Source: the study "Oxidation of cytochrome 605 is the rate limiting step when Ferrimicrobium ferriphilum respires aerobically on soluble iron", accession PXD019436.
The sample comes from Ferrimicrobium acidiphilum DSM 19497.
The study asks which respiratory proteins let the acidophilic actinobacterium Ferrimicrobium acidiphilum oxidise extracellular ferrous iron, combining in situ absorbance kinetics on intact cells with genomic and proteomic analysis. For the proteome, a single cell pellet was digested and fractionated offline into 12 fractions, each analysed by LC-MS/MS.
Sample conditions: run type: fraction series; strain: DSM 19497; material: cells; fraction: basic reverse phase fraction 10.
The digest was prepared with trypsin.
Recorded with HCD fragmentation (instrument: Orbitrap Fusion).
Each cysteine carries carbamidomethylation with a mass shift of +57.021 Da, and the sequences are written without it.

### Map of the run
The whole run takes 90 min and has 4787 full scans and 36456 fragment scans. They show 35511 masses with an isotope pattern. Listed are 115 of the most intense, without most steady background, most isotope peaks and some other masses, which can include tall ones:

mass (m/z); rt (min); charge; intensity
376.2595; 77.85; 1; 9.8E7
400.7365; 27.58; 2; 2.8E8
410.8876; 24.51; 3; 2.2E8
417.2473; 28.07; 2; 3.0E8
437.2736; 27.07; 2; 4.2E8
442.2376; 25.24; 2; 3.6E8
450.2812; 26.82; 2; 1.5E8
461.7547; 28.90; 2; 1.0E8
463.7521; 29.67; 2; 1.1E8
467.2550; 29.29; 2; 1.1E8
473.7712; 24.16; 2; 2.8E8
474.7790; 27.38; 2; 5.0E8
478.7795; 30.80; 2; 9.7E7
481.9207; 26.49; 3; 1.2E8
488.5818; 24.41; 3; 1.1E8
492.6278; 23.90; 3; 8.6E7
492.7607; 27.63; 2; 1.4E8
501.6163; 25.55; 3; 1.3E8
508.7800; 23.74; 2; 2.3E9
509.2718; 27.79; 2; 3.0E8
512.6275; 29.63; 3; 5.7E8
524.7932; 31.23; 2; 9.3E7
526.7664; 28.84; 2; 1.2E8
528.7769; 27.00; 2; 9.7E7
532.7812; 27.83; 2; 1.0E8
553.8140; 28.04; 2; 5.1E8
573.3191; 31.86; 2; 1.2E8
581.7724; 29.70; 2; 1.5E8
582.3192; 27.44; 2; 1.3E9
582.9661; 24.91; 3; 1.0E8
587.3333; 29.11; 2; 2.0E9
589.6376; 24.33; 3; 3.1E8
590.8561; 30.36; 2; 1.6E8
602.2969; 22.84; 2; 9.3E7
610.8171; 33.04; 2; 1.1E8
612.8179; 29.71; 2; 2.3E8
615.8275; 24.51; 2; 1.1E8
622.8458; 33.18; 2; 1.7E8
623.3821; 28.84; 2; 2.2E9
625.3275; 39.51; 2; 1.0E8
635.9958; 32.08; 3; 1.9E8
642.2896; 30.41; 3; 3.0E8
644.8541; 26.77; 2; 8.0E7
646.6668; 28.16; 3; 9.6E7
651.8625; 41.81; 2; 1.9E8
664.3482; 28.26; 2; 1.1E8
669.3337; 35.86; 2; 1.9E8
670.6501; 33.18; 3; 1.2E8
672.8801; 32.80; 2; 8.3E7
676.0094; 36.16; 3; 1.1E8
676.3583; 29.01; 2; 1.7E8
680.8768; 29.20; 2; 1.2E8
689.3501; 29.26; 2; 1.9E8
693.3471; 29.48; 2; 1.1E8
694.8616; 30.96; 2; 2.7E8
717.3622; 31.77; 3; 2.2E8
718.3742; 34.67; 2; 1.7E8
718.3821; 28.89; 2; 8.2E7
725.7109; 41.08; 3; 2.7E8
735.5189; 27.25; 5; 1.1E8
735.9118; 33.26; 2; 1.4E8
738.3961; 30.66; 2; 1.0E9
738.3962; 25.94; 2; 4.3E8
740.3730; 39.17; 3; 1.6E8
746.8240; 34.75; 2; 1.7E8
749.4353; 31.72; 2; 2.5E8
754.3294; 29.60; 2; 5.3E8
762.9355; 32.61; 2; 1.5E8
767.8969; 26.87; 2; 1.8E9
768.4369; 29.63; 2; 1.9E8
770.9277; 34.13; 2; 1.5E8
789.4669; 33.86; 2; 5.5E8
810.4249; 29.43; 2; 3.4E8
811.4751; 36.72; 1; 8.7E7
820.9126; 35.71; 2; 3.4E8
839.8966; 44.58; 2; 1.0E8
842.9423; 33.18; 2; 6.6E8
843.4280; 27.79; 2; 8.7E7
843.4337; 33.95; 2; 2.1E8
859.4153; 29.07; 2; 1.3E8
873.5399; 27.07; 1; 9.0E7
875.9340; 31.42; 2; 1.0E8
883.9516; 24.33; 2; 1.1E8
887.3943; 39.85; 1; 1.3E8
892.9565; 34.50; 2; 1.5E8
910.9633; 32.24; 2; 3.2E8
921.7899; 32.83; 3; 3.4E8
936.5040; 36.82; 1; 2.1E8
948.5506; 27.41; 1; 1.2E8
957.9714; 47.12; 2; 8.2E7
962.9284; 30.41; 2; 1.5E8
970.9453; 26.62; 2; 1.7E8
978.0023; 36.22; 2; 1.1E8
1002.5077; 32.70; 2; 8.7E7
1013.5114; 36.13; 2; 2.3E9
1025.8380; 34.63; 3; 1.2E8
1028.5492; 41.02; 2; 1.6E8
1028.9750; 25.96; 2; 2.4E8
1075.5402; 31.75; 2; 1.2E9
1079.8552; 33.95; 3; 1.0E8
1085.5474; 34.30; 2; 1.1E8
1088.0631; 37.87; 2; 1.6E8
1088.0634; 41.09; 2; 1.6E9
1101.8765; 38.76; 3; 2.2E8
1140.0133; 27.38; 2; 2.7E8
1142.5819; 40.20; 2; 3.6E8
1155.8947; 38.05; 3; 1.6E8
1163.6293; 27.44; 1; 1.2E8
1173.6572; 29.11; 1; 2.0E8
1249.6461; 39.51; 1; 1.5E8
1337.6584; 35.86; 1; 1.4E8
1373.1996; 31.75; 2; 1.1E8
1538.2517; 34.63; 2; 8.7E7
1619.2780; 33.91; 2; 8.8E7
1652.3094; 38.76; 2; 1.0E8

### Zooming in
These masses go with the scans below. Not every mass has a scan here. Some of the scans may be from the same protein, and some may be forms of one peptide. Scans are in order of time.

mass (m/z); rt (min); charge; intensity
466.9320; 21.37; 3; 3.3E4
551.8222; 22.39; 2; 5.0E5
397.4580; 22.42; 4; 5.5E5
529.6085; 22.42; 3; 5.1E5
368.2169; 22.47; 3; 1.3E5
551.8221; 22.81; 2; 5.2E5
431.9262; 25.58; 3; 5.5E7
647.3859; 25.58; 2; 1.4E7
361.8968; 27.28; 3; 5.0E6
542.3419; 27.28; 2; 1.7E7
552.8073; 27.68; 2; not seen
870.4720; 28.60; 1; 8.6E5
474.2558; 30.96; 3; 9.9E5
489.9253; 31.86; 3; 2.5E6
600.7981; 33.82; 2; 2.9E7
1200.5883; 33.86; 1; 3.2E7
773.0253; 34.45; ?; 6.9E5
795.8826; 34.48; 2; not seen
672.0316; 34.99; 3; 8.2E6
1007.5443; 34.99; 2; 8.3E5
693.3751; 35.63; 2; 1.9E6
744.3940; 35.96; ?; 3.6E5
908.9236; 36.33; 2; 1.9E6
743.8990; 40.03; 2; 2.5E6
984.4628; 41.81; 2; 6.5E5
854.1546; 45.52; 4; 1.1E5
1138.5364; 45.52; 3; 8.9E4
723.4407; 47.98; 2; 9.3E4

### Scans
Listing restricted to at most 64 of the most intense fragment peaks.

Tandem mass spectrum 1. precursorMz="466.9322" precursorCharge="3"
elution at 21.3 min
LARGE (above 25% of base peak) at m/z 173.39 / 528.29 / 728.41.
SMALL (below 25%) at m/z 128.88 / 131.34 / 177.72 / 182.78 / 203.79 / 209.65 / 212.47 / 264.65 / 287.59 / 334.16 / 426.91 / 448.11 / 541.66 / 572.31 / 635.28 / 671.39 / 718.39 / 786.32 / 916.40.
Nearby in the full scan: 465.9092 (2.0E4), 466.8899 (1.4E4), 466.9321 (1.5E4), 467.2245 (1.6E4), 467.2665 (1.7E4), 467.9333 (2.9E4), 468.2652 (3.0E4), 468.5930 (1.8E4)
Peak assignments:
y4	528.29
y4++	264.65
y6 +LS	728.41
b5	572.31
b6 +V	671.39
Possible identities:
#1 SRLNTVLSPQQR (0.90)
Source protein: 2-phospho-L-lactate guanylyltransferase (cofC, A0A0D8FYK8)

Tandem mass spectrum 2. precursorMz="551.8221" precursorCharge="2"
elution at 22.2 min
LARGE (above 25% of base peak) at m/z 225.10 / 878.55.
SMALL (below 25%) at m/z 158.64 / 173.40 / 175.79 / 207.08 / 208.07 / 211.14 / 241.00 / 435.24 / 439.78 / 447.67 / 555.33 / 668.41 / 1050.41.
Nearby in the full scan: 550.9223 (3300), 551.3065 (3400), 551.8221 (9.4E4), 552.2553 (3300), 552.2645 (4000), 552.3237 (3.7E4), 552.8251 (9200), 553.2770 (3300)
Peak assignments:
y5	555.33
y6 +L	668.41
y8 +PL	878.55
y8++	439.78
b2 +SH	225.10
b4 +PL	435.24
internal-PL	211.14
Possible identities:
#1 SHPLLPPSVR (0.80)
Source protein: Outer membrane protein assembly factor BamB (FEAC_29150, A0A0D8FPZ5), if the peptide is right

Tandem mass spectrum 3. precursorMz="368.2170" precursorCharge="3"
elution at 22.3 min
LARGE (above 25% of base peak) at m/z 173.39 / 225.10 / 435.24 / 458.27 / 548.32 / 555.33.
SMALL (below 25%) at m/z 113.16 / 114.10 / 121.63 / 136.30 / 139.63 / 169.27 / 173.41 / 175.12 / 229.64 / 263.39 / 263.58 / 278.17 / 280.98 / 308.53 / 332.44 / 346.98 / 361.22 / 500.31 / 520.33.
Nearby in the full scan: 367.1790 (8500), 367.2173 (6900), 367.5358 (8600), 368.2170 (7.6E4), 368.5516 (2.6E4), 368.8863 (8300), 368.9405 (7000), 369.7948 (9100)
Peak assignments:
y1 +R	175.12
y3 +SV	361.22
y4 +P	458.27
y4++	229.64
y5 +P	555.33
y5++	278.17
b2 +SH	225.10
b4 +PL	435.24
b5 +L	548.32
a5	520.33
Possible identities:
#1 SHPLLPPSVR (0.99)
Source protein: Outer membrane protein assembly factor BamB (FEAC_29150, A0A0D8FPZ5)

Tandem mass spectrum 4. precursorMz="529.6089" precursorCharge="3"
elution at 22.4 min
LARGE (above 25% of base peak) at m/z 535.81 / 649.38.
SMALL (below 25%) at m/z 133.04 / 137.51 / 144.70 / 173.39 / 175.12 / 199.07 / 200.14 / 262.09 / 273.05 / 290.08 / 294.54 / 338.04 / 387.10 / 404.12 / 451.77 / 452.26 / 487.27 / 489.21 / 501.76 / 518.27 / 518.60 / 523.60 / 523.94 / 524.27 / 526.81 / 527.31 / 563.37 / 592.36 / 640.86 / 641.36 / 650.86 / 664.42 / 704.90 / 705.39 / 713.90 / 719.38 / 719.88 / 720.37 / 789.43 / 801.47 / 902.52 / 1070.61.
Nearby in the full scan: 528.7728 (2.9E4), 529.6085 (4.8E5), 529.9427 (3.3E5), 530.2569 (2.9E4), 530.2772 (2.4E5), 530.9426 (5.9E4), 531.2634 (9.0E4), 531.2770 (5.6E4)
Peak assignments:
y1 +R	175.12
y4 +FLK	563.37
y5 +T	664.42
y6 +H	801.47
y7 +T	902.52
y7++	451.77
y8++ +A	487.27
y9 +P	1070.61
y9++	535.81
y10++ +L	592.36
y11++ +N	649.38
y12++ +E	713.90
b2 +CE	290.08
b3 +N	404.12
y3-NH3++	200.14
y9-H2O++	526.81
y9-NH3++	527.31
y11-NH3++	640.86
y12-H2O++	704.90
y12-NH3++	705.39
b3-NH3	387.10
a1	133.04
a2	262.09
precursor-H2O+++	523.60
precursor-NH3+++	523.94
precursor-NH3+++ 13C	524.27
Possible identities:
#1 CENLPATHTFLKR (0.99)
Source protein: maltose alpha-D-glucosyltransferase (treS, A0A0D8FYM6)

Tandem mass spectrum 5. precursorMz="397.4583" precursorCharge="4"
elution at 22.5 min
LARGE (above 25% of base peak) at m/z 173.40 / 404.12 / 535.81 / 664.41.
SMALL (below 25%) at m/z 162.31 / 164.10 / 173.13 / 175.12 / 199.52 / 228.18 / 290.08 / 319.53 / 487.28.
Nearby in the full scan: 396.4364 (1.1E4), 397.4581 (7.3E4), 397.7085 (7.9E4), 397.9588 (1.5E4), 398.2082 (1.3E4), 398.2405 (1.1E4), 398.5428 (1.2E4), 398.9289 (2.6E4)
Same neutral mass as scan 4, in a different charge state and at about the same time. Recurring here: that scan's b2, b3, y1, y5, y8++ and y9++.
Peak assignments:
y1 +R	175.12
y5	664.41
y8++ +ATH	487.28
y9++ +P	535.81
b2 +CE	290.08
b3 +N	404.12
Possible identities:
#1 CENLPATHTFLKR (0.99)
Source protein: maltose alpha-D-glucosyltransferase (treS, A0A0D8FYM6)

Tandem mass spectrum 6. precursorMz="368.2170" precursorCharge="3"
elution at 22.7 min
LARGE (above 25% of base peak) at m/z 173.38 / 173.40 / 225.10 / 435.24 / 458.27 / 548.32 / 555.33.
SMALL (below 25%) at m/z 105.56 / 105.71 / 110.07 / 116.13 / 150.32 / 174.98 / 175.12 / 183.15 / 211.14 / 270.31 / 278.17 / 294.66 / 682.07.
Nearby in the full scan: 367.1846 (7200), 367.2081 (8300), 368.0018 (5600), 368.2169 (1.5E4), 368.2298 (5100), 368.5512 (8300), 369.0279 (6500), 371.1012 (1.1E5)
The same precursor as scan 3 and at about the same time. Shared peaks include that scan's b2, b4, b5, y1, y4, y5 and y5++.
Peak assignments:
y1 +R	175.12
y4 +PSV	458.27
y5 +P	555.33
y5++	278.17
b2 +SH	225.10
b4 +PL	435.24
b5 +L	548.32
internal-PL	211.14
imm(H)	110.07
Possible identities:
#1 SHPLLPPSVR (0.99)
Source protein: Outer membrane protein assembly factor BamB (FEAC_29150, A0A0D8FPZ5)

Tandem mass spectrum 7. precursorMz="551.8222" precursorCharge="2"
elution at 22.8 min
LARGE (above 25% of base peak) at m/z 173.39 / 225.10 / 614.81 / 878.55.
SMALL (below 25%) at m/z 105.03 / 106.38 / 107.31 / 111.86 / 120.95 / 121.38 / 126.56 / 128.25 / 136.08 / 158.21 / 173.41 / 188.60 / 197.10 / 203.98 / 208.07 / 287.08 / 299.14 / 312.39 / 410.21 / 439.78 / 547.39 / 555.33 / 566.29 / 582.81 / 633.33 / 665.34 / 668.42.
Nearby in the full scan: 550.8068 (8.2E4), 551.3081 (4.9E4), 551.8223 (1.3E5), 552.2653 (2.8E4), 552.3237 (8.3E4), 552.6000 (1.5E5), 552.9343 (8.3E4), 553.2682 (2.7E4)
Peak assignments:
y5	555.33
y6 +L	668.42
y8 +PL	878.55
y8++	439.78
b2 +SH	225.10
a2	197.10
Possible identities:
#1 SHPLLPPSVR (0.65)
Source protein: Outer membrane protein assembly factor BamB (FEAC_29150, A0A0D8FPZ5), if the peptide is right

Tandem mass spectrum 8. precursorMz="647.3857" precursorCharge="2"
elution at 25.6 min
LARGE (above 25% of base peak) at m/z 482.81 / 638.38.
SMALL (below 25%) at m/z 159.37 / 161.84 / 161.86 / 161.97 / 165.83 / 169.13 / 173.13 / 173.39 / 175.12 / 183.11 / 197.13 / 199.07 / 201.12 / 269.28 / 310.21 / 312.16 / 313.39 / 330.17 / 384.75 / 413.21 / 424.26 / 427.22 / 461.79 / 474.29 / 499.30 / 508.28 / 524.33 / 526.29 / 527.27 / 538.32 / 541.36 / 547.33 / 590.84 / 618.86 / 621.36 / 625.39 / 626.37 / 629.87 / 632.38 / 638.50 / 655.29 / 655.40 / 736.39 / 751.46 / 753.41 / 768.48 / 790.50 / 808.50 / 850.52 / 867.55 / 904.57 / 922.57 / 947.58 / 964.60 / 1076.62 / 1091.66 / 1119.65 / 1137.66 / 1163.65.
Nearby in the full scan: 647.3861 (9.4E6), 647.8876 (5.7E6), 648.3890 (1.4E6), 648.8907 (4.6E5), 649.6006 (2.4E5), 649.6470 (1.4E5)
Peak assignments:
y1 +R	175.12
y4 +PIR	541.36
y5 +N	655.40
y6 +L	768.48
y6++	384.75
y7 +V	867.55
y8 +P	964.60
y8++	482.81
y9++ +E	547.33
y10++ +S	590.84
b2 +LS	201.12
b3 +E	330.17
b4 +P	427.22
b5 +V	526.29
b7 +LN	753.41
b10 +PIR	1119.65
y4-NH3	524.33
y6-NH3	751.46
y7-NH3	850.52
y8-NH3	947.58
y8-NH3++	474.29
y9-NH3	1076.62
y9-H2O++	538.32
y10-NH3	1163.65
b2-H2O	183.11
b3-H2O	312.16
b5-H2O	508.28
b6-H2O	621.36
b7-NH3	736.39
a2	173.13
a10	1091.66
precursor-H2O++	638.38
internal-PV-CO	169.13
internal-PV	197.13
internal-PVL	310.21
internal-SEPV	413.21
internal-PVLN	424.26
Possible identities:
#1 LSEPVLNPIRR (0.99)
Source protein: YGGT family protein (FEAC_15650, A0A0D8FU24)

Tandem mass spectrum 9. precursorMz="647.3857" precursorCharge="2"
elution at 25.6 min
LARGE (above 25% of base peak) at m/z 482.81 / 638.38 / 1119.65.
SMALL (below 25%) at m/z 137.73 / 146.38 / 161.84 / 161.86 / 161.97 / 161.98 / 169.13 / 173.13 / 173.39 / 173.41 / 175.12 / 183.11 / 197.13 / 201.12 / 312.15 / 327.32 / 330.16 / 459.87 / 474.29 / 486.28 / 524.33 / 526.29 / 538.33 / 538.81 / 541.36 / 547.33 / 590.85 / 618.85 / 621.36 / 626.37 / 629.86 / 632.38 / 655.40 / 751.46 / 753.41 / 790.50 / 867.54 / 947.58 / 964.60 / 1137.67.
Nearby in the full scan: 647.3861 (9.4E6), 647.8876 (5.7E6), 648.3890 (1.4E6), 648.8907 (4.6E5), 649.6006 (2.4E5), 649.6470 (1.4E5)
The same precursor as scan 8 and at about the same time. Shared peaks include scan 8's y1, y4, y5, y7, y8, y8++, y9++ and y10++.
Peak assignments:
y1 +R	175.12
y4 +PIR	541.36
y5 +N	655.40
y7 +VL	867.54
y8 +P	964.60
y8++	482.81
y9++ +E	547.33
y10++ +S	590.85
b2 +LS	201.12
b3 +E	330.16
b5 +PV	526.29
b7 +LN	753.41
b10 +PIR	1119.65
y4-NH3	524.33
y6-NH3	751.46
y8-NH3	947.58
y8-NH3++	474.29
y9-H2O++	538.33
y9-NH3++	538.81
b2-H2O	183.11
b3-H2O	312.15
b6-H2O	621.36
a2	173.13
precursor-H2O++	638.38
internal-PV-CO	169.13
internal-PV	197.13
Possible identities:
#1 LSEPVLNPIRR (0.99)
Source protein: YGGT family protein (FEAC_15650, A0A0D8FU24)

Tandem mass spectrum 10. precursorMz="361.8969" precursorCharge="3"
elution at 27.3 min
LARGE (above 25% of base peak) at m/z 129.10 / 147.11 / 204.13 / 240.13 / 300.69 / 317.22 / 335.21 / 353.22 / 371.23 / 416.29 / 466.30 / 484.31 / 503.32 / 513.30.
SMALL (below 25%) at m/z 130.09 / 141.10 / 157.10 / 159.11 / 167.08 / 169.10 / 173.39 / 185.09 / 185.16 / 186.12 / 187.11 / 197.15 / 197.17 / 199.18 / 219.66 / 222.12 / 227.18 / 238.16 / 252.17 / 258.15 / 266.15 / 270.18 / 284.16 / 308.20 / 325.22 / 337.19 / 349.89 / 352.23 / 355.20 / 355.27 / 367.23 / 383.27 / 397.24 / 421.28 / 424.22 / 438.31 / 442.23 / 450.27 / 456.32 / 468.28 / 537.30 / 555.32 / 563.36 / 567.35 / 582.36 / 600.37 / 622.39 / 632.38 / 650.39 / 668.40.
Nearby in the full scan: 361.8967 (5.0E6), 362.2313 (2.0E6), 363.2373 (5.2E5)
Peak assignments:
y1 +K	147.11
y2 +G	204.13
y3 +L	317.22
y3++	159.11
y4 +V	416.29
y5 +S	503.32
y6 +P	600.37
y6++	300.69
b2 +EK	258.15
b3 +L	371.23
b4 +L	484.31
b6 +PS	668.40
y1-H2O	129.10
y1-NH3	130.09
y2-H2O	186.12
y2-NH3	187.11
y6-H2O	582.36
b2-H2O	240.13
b3-H2O	353.22
b4-H2O	466.30
b5-H2O	563.36
b6-H2O	650.39
a4	456.32
internal-PS-CO	157.10
internal-PS-H2O	167.08
internal-PS	185.09
internal-LL-CO	199.18
internal-LL	227.18
internal-PSV-H2O	266.15
internal-VLG	270.18
internal-PSV	284.16
internal-KLL	355.27
internal-LPSV	397.24
Possible identities:
#1 EKLLPSVLGK (0.99)
Source protein: Putative amino acid permease YhdG (yhdG, A0A0D8FTK6)

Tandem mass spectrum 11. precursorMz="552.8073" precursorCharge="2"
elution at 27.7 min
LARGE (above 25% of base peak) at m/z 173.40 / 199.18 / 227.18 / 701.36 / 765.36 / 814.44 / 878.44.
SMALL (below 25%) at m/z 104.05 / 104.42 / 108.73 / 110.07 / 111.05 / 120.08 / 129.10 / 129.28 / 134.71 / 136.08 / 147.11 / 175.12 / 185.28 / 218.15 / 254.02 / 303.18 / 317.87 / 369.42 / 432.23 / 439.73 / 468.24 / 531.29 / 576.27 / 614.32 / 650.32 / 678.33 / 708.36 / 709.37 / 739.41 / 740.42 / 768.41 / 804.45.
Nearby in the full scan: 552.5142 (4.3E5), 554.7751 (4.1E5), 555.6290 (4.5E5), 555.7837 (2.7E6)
Peak assignments:
y1 +R	175.12
y3 +AG	303.18
y4 +E	432.23
y5 +V	531.29
y6 +M(ox)	678.33
y7 +S	765.36
y8 +I	878.44
y8++	439.73
b2 +LL	227.18
y7-CH4SO	701.36
y8-CH4SO	814.44
a2	199.18
imm(M)	104.05
Possible identities:
#1 LLISM(ox)VEAGR (0.99)
Source protein: 3-hydroxybutyryl-CoA dehydrogenase (fadB23, A0A0D8FX34)

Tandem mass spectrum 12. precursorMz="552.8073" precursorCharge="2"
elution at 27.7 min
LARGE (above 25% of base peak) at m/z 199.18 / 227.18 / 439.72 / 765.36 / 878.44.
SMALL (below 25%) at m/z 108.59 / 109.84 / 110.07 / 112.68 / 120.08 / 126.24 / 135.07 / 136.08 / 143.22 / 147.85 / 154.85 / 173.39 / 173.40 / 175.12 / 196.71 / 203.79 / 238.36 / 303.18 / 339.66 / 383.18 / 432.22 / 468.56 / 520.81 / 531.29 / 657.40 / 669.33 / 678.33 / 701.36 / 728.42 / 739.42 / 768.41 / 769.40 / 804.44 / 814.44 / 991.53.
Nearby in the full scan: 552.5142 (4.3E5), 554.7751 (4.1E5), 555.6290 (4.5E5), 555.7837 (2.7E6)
The same precursor as scan 11 and at about the same time. Recurring here: that scan's y1, y3, y4, y5, y6, y7, y8 and y8++.
Peak assignments:
y1 +R	175.12
y3 +AG	303.18
y4 +E	432.22
y5 +V	531.29
y6 +M(ox)	678.33
y6++	339.66
y7 +S	765.36
y7++	383.18
y8 +I	878.44
y8++	439.72
y9 +L	991.53
b2 +LL	227.18
y7-CH4SO	701.36
y8-CH4SO	814.44
a2	199.18
precursor-CH4SO++	520.81
Possible identities:
#1 LLISM(ox)VEAGR (0.99)
Source protein: 3-hydroxybutyryl-CoA dehydrogenase (fadB23, A0A0D8FX34)

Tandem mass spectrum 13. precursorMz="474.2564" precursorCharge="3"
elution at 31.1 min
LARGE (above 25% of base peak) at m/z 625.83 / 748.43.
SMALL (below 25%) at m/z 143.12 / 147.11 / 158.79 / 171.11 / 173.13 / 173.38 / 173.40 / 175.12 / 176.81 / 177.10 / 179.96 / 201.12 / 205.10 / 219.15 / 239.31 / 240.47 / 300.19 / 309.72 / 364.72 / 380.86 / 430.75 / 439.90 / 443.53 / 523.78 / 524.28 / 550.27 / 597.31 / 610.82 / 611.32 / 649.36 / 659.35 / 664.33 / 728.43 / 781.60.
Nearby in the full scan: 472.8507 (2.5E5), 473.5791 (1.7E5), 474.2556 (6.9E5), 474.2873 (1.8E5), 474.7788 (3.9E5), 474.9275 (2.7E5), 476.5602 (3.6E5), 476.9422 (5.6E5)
Peak assignments:
y1 +R	175.12
y7++	430.75
y9++ +AD	523.78
y10++ +F	597.31
y11++ +G	625.83
b2 +AV	171.11
a2	143.12
internal-LS-CO	173.13
internal-GF-CO	177.10
internal-LS	201.12
internal-GF	205.10
y9++ 13C	524.28
Possible identities:
#1 AVGFADELSSLRR (0.90)
Source protein: Anaerobic glycerol-3-phosphate dehydrogenase subunit A (glpA, A0A0D8FT75)

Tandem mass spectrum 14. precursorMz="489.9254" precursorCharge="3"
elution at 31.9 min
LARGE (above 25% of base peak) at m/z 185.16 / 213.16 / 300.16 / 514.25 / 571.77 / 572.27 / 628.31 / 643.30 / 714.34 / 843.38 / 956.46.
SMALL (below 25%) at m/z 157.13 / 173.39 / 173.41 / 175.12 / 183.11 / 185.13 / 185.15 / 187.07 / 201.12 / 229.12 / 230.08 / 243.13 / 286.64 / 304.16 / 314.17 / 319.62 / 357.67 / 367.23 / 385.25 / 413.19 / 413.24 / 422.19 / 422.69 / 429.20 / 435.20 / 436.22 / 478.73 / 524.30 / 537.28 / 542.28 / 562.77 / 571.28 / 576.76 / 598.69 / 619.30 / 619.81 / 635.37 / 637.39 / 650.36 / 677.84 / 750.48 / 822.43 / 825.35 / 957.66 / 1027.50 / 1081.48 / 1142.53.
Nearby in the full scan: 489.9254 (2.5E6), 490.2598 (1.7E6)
Peak assignments:
y1 +R	175.12
y2 +E	304.16
y3 +M	435.20
y4 +H	572.27
y4++	286.64
y5 +A	643.30
y6 +A	714.34
y6++	357.67
y7 +E	843.38
y7++	422.19
y8 +L	956.46
y8++	478.73
y9 +A	1027.50
y9++	514.25
y10 +D	1142.53
y10++	571.77
y11++ +L	628.31
y12++ +V	677.84
b2 +LV	213.16
y7-H2O++	413.19
y10-H2O++	562.77
y11-H2O++	619.30
a2	185.16
internal-AL-CO	157.13
internal-AL	185.13
internal-DA	187.07
internal-LD-CO	201.12
internal-LD	229.12
internal-LE	243.13
internal-LDA	300.16
internal-ALE	314.17
internal-LDAL	413.24
internal-DALE	429.20
Possible identities:
#1 LVLDALEAAHMER (0.99)
Source protein: Mycothiol acetyltransferase (mshD1, A0A0D8FWW3)

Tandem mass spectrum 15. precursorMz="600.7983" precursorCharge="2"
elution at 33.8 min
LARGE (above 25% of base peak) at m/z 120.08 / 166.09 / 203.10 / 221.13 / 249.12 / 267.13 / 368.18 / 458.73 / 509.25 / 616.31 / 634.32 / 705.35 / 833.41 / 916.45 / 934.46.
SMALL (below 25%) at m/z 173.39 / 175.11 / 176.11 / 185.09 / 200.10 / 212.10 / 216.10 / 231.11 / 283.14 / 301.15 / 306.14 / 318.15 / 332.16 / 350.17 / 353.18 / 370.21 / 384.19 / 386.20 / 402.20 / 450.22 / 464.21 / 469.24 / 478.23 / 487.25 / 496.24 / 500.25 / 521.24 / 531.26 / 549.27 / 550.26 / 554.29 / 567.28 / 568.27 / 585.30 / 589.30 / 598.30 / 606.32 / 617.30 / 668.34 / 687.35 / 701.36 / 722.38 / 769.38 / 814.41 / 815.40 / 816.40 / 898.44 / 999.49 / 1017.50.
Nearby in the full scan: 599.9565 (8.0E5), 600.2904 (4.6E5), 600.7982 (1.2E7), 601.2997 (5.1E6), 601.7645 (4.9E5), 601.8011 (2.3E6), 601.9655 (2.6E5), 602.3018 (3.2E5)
Peak assignments:
y1 +F	166.09
y2 +T	267.13
y3 +T	368.18
y4 +Q	496.24
y5 +A	567.28
b2 +FT	249.12
b4 +SQ	464.21
b5 +G	521.24
b6 +L	634.32
b7 +A	705.35
b8 +Q	833.41
b9 +T	934.46
y3-H2O	350.17
y4-H2O	478.23
y5-H2O	549.27
b2-H2O	231.11
b3-H2O	318.15
b6-H2O	616.31
b7-H2O	687.35
b8-H2O	815.40
b8-NH3	816.40
b9-H2O	916.45
b10-H2O	1017.50
a2	221.13
a6	606.32
internal-TT-CO	175.11
internal-TT-H2O	185.09
internal-AQ	200.10
internal-TT	203.10
internal-SQ	216.10
internal-AQT-H2O	283.14
internal-AQT	301.15
internal-QGLA	370.21
internal-SQGL	386.20
internal-AQTT	402.20
imm(F)	120.08
Possible identities:
#1 FTSQGLAQTTF (0.99)
Source protein: Single-stranded DNA-binding protein (ssb, A0A0D8FW67)

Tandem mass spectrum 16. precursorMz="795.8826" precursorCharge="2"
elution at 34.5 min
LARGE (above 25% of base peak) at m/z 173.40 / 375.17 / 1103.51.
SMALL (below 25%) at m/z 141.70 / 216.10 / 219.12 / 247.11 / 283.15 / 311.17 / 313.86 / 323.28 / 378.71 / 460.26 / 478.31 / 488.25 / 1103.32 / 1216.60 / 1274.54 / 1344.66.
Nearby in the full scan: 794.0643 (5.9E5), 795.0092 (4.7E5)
Peak assignments:
y10	1103.51
y11 +I	1216.60
y12 +Q	1344.66
b2 +M(ox)V	247.11
b3 +Q	375.17
b4 +I	488.25
b3-CH4SO	311.17
a2	219.12
a4	460.26
Possible identities:
#1 M(ox)VQIPEGWSLDGSR (0.60)
Source protein: Putative pterin-4-alpha-carbinolamine dehydratase (FEAC_08340, A0A0D8FVU6), if the peptide is right

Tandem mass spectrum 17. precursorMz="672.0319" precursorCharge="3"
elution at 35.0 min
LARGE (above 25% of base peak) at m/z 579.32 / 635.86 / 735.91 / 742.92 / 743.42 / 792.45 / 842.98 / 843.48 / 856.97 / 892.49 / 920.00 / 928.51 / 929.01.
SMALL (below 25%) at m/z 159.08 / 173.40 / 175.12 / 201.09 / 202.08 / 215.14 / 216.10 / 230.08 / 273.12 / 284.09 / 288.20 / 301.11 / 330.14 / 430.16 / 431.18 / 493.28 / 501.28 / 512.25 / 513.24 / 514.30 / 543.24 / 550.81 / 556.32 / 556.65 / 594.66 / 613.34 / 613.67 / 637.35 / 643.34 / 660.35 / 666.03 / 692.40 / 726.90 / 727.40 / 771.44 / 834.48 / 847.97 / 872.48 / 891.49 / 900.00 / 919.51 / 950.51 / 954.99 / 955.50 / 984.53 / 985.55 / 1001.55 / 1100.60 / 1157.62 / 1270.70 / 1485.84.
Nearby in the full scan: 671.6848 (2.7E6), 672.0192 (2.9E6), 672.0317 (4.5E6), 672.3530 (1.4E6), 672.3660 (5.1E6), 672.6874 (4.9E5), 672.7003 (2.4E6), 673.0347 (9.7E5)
Peak assignments:
y1 +R	175.12
y2 +L	288.20
y4 +PE	514.30
y5 +E	643.34
y6 +K	771.44
y7 +T	872.48
y9 +N(deam)L	1100.60
y10 +G	1157.62
y11 +I	1270.70
y12++ +L	692.40
y13++ +T	742.92
y14++ +V	792.45
y15++ +T	842.98
y16++ +N	900.00
y17++ +G	928.51
b2 +SA	159.08
b3 +G	216.10
b4 +N	330.14
y16-NH3++	891.49
y17-H2O++	919.51
y17-NH3++	920.00
b6-H2O	512.25
b6-NH3	513.24
precursor-H2O+++	666.03
internal-TL	215.14
internal-GNT	273.12
y13++ 13C	743.42
y15++ 13C	843.48
y17++ 13C	929.01
Possible identities:
#1 SAGNTVTLIGN(deam)LTKEPELR (0.99)
Source protein: Single-stranded DNA-binding protein (ssb, A0A0D8FW67)

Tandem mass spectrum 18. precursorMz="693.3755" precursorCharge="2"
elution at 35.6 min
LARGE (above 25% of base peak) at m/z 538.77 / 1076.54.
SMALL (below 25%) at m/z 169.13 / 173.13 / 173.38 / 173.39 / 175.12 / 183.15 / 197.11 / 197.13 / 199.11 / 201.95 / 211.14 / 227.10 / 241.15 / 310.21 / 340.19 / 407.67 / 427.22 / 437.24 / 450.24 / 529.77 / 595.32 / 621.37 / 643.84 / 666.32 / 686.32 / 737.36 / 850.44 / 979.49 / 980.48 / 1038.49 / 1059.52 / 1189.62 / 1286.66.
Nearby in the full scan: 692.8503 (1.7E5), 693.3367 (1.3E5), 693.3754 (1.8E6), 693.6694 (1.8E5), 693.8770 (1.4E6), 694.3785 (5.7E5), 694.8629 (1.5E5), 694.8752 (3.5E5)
Peak assignments:
y1 +R	175.12
y3 +FQ	450.24
y5 +SE	666.32
y6 +A	737.36
y7 +L	850.44
y8 +E	979.49
y9 +P	1076.54
y9++	538.77
y10 +L	1189.62
y10++	595.32
y11 +P	1286.66
y11++	643.84
b2 +VP	197.13
b3 +L	310.21
y9-NH3	1059.52
y9-H2O++	529.77
a2	169.13
internal-PL-CO	183.15
internal-PE-CO	199.11
internal-PL	211.14
internal-PE	227.10
internal-LPE	340.19
internal-PLPE	437.24
Possible identities:
#1 VPLPELASEFQR (0.99)
Source protein: Prephenate dehydrogenase (FEAC_23620, A0A0D8FRH6)

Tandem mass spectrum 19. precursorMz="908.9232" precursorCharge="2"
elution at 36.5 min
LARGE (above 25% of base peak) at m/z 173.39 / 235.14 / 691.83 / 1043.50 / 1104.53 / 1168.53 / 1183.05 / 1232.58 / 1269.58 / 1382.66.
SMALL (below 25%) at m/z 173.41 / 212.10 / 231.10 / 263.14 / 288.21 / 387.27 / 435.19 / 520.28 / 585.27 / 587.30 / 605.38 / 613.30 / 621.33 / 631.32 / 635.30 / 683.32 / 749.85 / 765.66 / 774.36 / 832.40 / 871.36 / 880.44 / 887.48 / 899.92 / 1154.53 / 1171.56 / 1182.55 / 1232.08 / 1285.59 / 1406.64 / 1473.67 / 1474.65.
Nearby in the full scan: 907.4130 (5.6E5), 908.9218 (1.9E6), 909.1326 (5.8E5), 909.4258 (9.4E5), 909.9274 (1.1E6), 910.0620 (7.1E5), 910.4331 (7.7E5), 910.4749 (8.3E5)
Peak assignments:
y2 +LR	288.21
y3 +V	387.27
y5 +FA	605.38
y7 +CD	880.44
y8 +Y	1043.50
y9 +Q	1171.56
y10 +N	1285.59
y11 +P	1382.66
y11++	691.83
b4	435.19
y9-NH3	1154.53
y11-NH3++	683.32
precursor-H2O++	899.92
Possible identities:
#1 YGVDPNQYCDFAVLR (0.95)
Source protein: DNA polymerase I (polA, A0A0D8FRM4)

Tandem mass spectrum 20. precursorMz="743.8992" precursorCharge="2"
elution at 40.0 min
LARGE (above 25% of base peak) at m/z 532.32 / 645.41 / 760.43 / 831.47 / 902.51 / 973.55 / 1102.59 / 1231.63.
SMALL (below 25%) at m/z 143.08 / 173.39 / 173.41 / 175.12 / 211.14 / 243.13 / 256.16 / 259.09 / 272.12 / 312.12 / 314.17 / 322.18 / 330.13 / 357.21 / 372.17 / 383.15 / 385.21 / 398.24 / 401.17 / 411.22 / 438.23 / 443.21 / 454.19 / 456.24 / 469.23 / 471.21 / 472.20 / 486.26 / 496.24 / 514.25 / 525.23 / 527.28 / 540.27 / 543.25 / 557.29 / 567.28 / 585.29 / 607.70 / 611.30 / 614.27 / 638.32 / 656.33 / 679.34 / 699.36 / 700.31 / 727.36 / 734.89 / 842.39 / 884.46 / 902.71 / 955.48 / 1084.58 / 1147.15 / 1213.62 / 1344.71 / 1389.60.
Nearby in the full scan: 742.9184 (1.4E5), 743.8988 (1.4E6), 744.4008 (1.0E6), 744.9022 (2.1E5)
Peak assignments:
y1 +R	175.12
y2 +F	322.18
y4 +PL	532.32
y5 +L	645.41
y6 +D	760.43
y7 +A	831.47
y8 +A	902.51
y9 +A	973.55
y10 +E	1102.59
y11 +E	1231.63
y12 +L	1344.71
b2 +AA	143.08
b3 +L	256.16
b4 +E	385.21
b5 +E	514.25
b6 +A	585.29
b7 +A	656.33
b8 +A	727.36
b9 +D	842.39
b10 +L	955.48
y10-H2O	1084.58
y11-H2O	1213.62
b5-H2O	496.24
b6-H2O	567.28
b7-H2O	638.32
a4	357.21
a5	486.26
a6	557.29
a8	699.36
precursor-H2O++	734.89
internal-LP	211.14
internal-LE	243.13
internal-EE	259.09
internal-EAA	272.12
internal-EEA-H2O	312.12
internal-ALE	314.17
internal-EEA	330.13
internal-LEE	372.17
internal-EEAA	401.17
internal-ALEE	443.21
Possible identities:
#1 AALEEAAADLPLFR (0.99)
Source protein: DNA polymerase I (polA, A0A0D8FRM4)

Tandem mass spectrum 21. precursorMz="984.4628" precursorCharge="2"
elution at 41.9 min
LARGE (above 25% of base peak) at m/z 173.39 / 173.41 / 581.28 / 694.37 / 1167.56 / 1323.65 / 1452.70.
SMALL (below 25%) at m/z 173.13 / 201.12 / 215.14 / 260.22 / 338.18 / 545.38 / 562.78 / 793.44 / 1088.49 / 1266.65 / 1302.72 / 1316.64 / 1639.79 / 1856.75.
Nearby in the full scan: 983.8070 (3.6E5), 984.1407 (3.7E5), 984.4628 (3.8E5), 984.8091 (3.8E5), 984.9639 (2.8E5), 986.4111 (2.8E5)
Peak assignments:
y2 +YR	338.18
y4 +GW	581.28
y5 +L	694.37
y6 +V	793.44
y9 +DCV	1167.56
y11 +GV	1323.65
y12 +E	1452.70
b2 +SL	201.12
a2	173.13
Possible identities:
#1 SLEDAEGVDCVVLGWYR (0.99)
Source protein: Putative hydrolase YutF (yutF, A0A0D8FXI2)

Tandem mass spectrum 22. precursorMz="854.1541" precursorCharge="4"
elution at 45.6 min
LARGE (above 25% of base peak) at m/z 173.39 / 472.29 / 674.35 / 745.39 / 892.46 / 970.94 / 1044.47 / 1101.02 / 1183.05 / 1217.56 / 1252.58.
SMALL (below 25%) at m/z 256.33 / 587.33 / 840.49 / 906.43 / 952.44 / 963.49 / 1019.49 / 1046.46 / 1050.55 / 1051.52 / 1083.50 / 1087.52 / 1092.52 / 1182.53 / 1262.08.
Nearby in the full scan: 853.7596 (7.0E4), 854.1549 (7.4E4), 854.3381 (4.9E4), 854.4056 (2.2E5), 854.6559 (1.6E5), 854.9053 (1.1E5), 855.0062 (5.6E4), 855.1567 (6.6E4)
Peak assignments:
y4	472.29
y6 +SD	674.35
y7 +A	745.39
y8 +F	892.46
y9 +A	963.49
b8	952.44
b16++	970.94
b17++ +F	1044.47
b18++ +L	1101.02
b20-NH3++	1217.56
b21-H2O++	1252.58
Possible identities:
#1 NHDELTLEMVTDQEREFLYSAFASDPISR (0.90)
Source protein: maltose alpha-D-glucosyltransferase (treS, A0A0D8FYM6)

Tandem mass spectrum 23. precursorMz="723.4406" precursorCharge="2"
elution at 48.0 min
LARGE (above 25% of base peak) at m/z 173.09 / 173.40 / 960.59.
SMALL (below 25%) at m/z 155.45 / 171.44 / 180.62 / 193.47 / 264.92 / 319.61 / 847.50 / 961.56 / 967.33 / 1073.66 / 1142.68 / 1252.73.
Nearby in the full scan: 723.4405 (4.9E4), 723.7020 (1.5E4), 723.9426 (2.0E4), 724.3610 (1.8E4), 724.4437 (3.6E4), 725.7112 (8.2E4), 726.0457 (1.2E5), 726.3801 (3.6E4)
Peak assignments:
y2 +PG	173.09
b8	847.50
b9 +I	960.59
b10 +L	1073.66
b11-H2O	1142.68
Possible identities:
#1 VAELLHALILSLPG (0.90)
Source protein: maltose alpha-D-glucosyltransferase (treS, A0A0D8FYM6)

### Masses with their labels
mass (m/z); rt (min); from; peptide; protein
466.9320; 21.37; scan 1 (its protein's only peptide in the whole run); SRLNTVLSPQQR; cofC (rests on one peptide)
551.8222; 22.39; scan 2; SHPLLPPSVR (uncertain); Outer membrane protein assembly factor BamB (A0A0D8FPZ5), if the peptide is right
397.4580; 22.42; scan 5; CENLPATHTFLKR; treS
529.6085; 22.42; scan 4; CENLPATHTFLKR; treS
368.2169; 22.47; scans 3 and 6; SHPLLPPSVR; Outer membrane protein assembly factor BamB (A0A0D8FPZ5)
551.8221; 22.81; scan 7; SHPLLPPSVR (uncertain); Outer membrane protein assembly factor BamB (A0A0D8FPZ5), if the peptide is right
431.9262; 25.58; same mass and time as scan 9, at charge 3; LSEPVLNPIRR; YGGT family protein (A0A0D8FU24)
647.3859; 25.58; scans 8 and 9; LSEPVLNPIRR; YGGT family protein (A0A0D8FU24)
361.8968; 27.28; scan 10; EKLLPSVLGK; yhdG
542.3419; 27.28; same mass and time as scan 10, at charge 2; EKLLPSVLGK; yhdG
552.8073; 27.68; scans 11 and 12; LLISM(ox)VEAGR; fadB23
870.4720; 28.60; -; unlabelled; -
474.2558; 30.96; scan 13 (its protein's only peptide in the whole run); AVGFADELSSLRR; glpA (rests on one peptide)
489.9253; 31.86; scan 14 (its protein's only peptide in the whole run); LVLDALEAAHMER; mshD1 (rests on one peptide)
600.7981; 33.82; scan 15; FTSQGLAQTTF; ssb
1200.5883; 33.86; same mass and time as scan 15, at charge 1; FTSQGLAQTTF; ssb
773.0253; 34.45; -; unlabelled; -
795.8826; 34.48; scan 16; M(ox)VQIPEGWSLDGSR (uncertain); Putative pterin-4-alpha-carbinolamine dehydratase (A0A0D8FVU6), if the peptide is right
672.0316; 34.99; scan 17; SAGNTVTLIGN(deam)LTKEPELR; ssb
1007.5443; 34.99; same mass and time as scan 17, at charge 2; SAGNTVTLIGN(deam)LTKEPELR; ssb
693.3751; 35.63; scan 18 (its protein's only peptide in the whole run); VPLPELASEFQR; Prephenate dehydrogenase (A0A0D8FRH6) (rests on one peptide)
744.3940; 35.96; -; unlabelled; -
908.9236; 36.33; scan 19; YGVDPNQYCDFAVLR; polA
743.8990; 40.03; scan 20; AALEEAAADLPLFR; polA
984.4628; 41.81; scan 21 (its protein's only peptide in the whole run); SLEDAEGVDCVVLGWYR; yutF (rests on one peptide)
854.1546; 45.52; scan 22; NHDELTLEMVTDQEREFLYSAFASDPISR; treS
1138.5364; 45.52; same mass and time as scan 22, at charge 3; NHDELTLEMVTDQEREFLYSAFASDPISR; treS
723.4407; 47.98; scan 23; VAELLHALILSLPG; treS

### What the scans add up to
- Scans 4, 5, 22 and 23: 3 peptides of maltose alpha-D-glucosyltransferase (treS, A0A0D8FYM6). These scans cover residues 225-237, 318-346 and 365-378 of its 557 residues.
- Scans 15 and 17: 2 peptides of Single-stranded DNA-binding protein (ssb, A0A0D8FW67). These scans cover residues 2-31 of its 156 residues.
- Scans 19 and 20: 2 peptides of DNA polymerase I (polA, A0A0D8FRM4). These scans cover residues 180-194 and 238-251 of its 887 residues.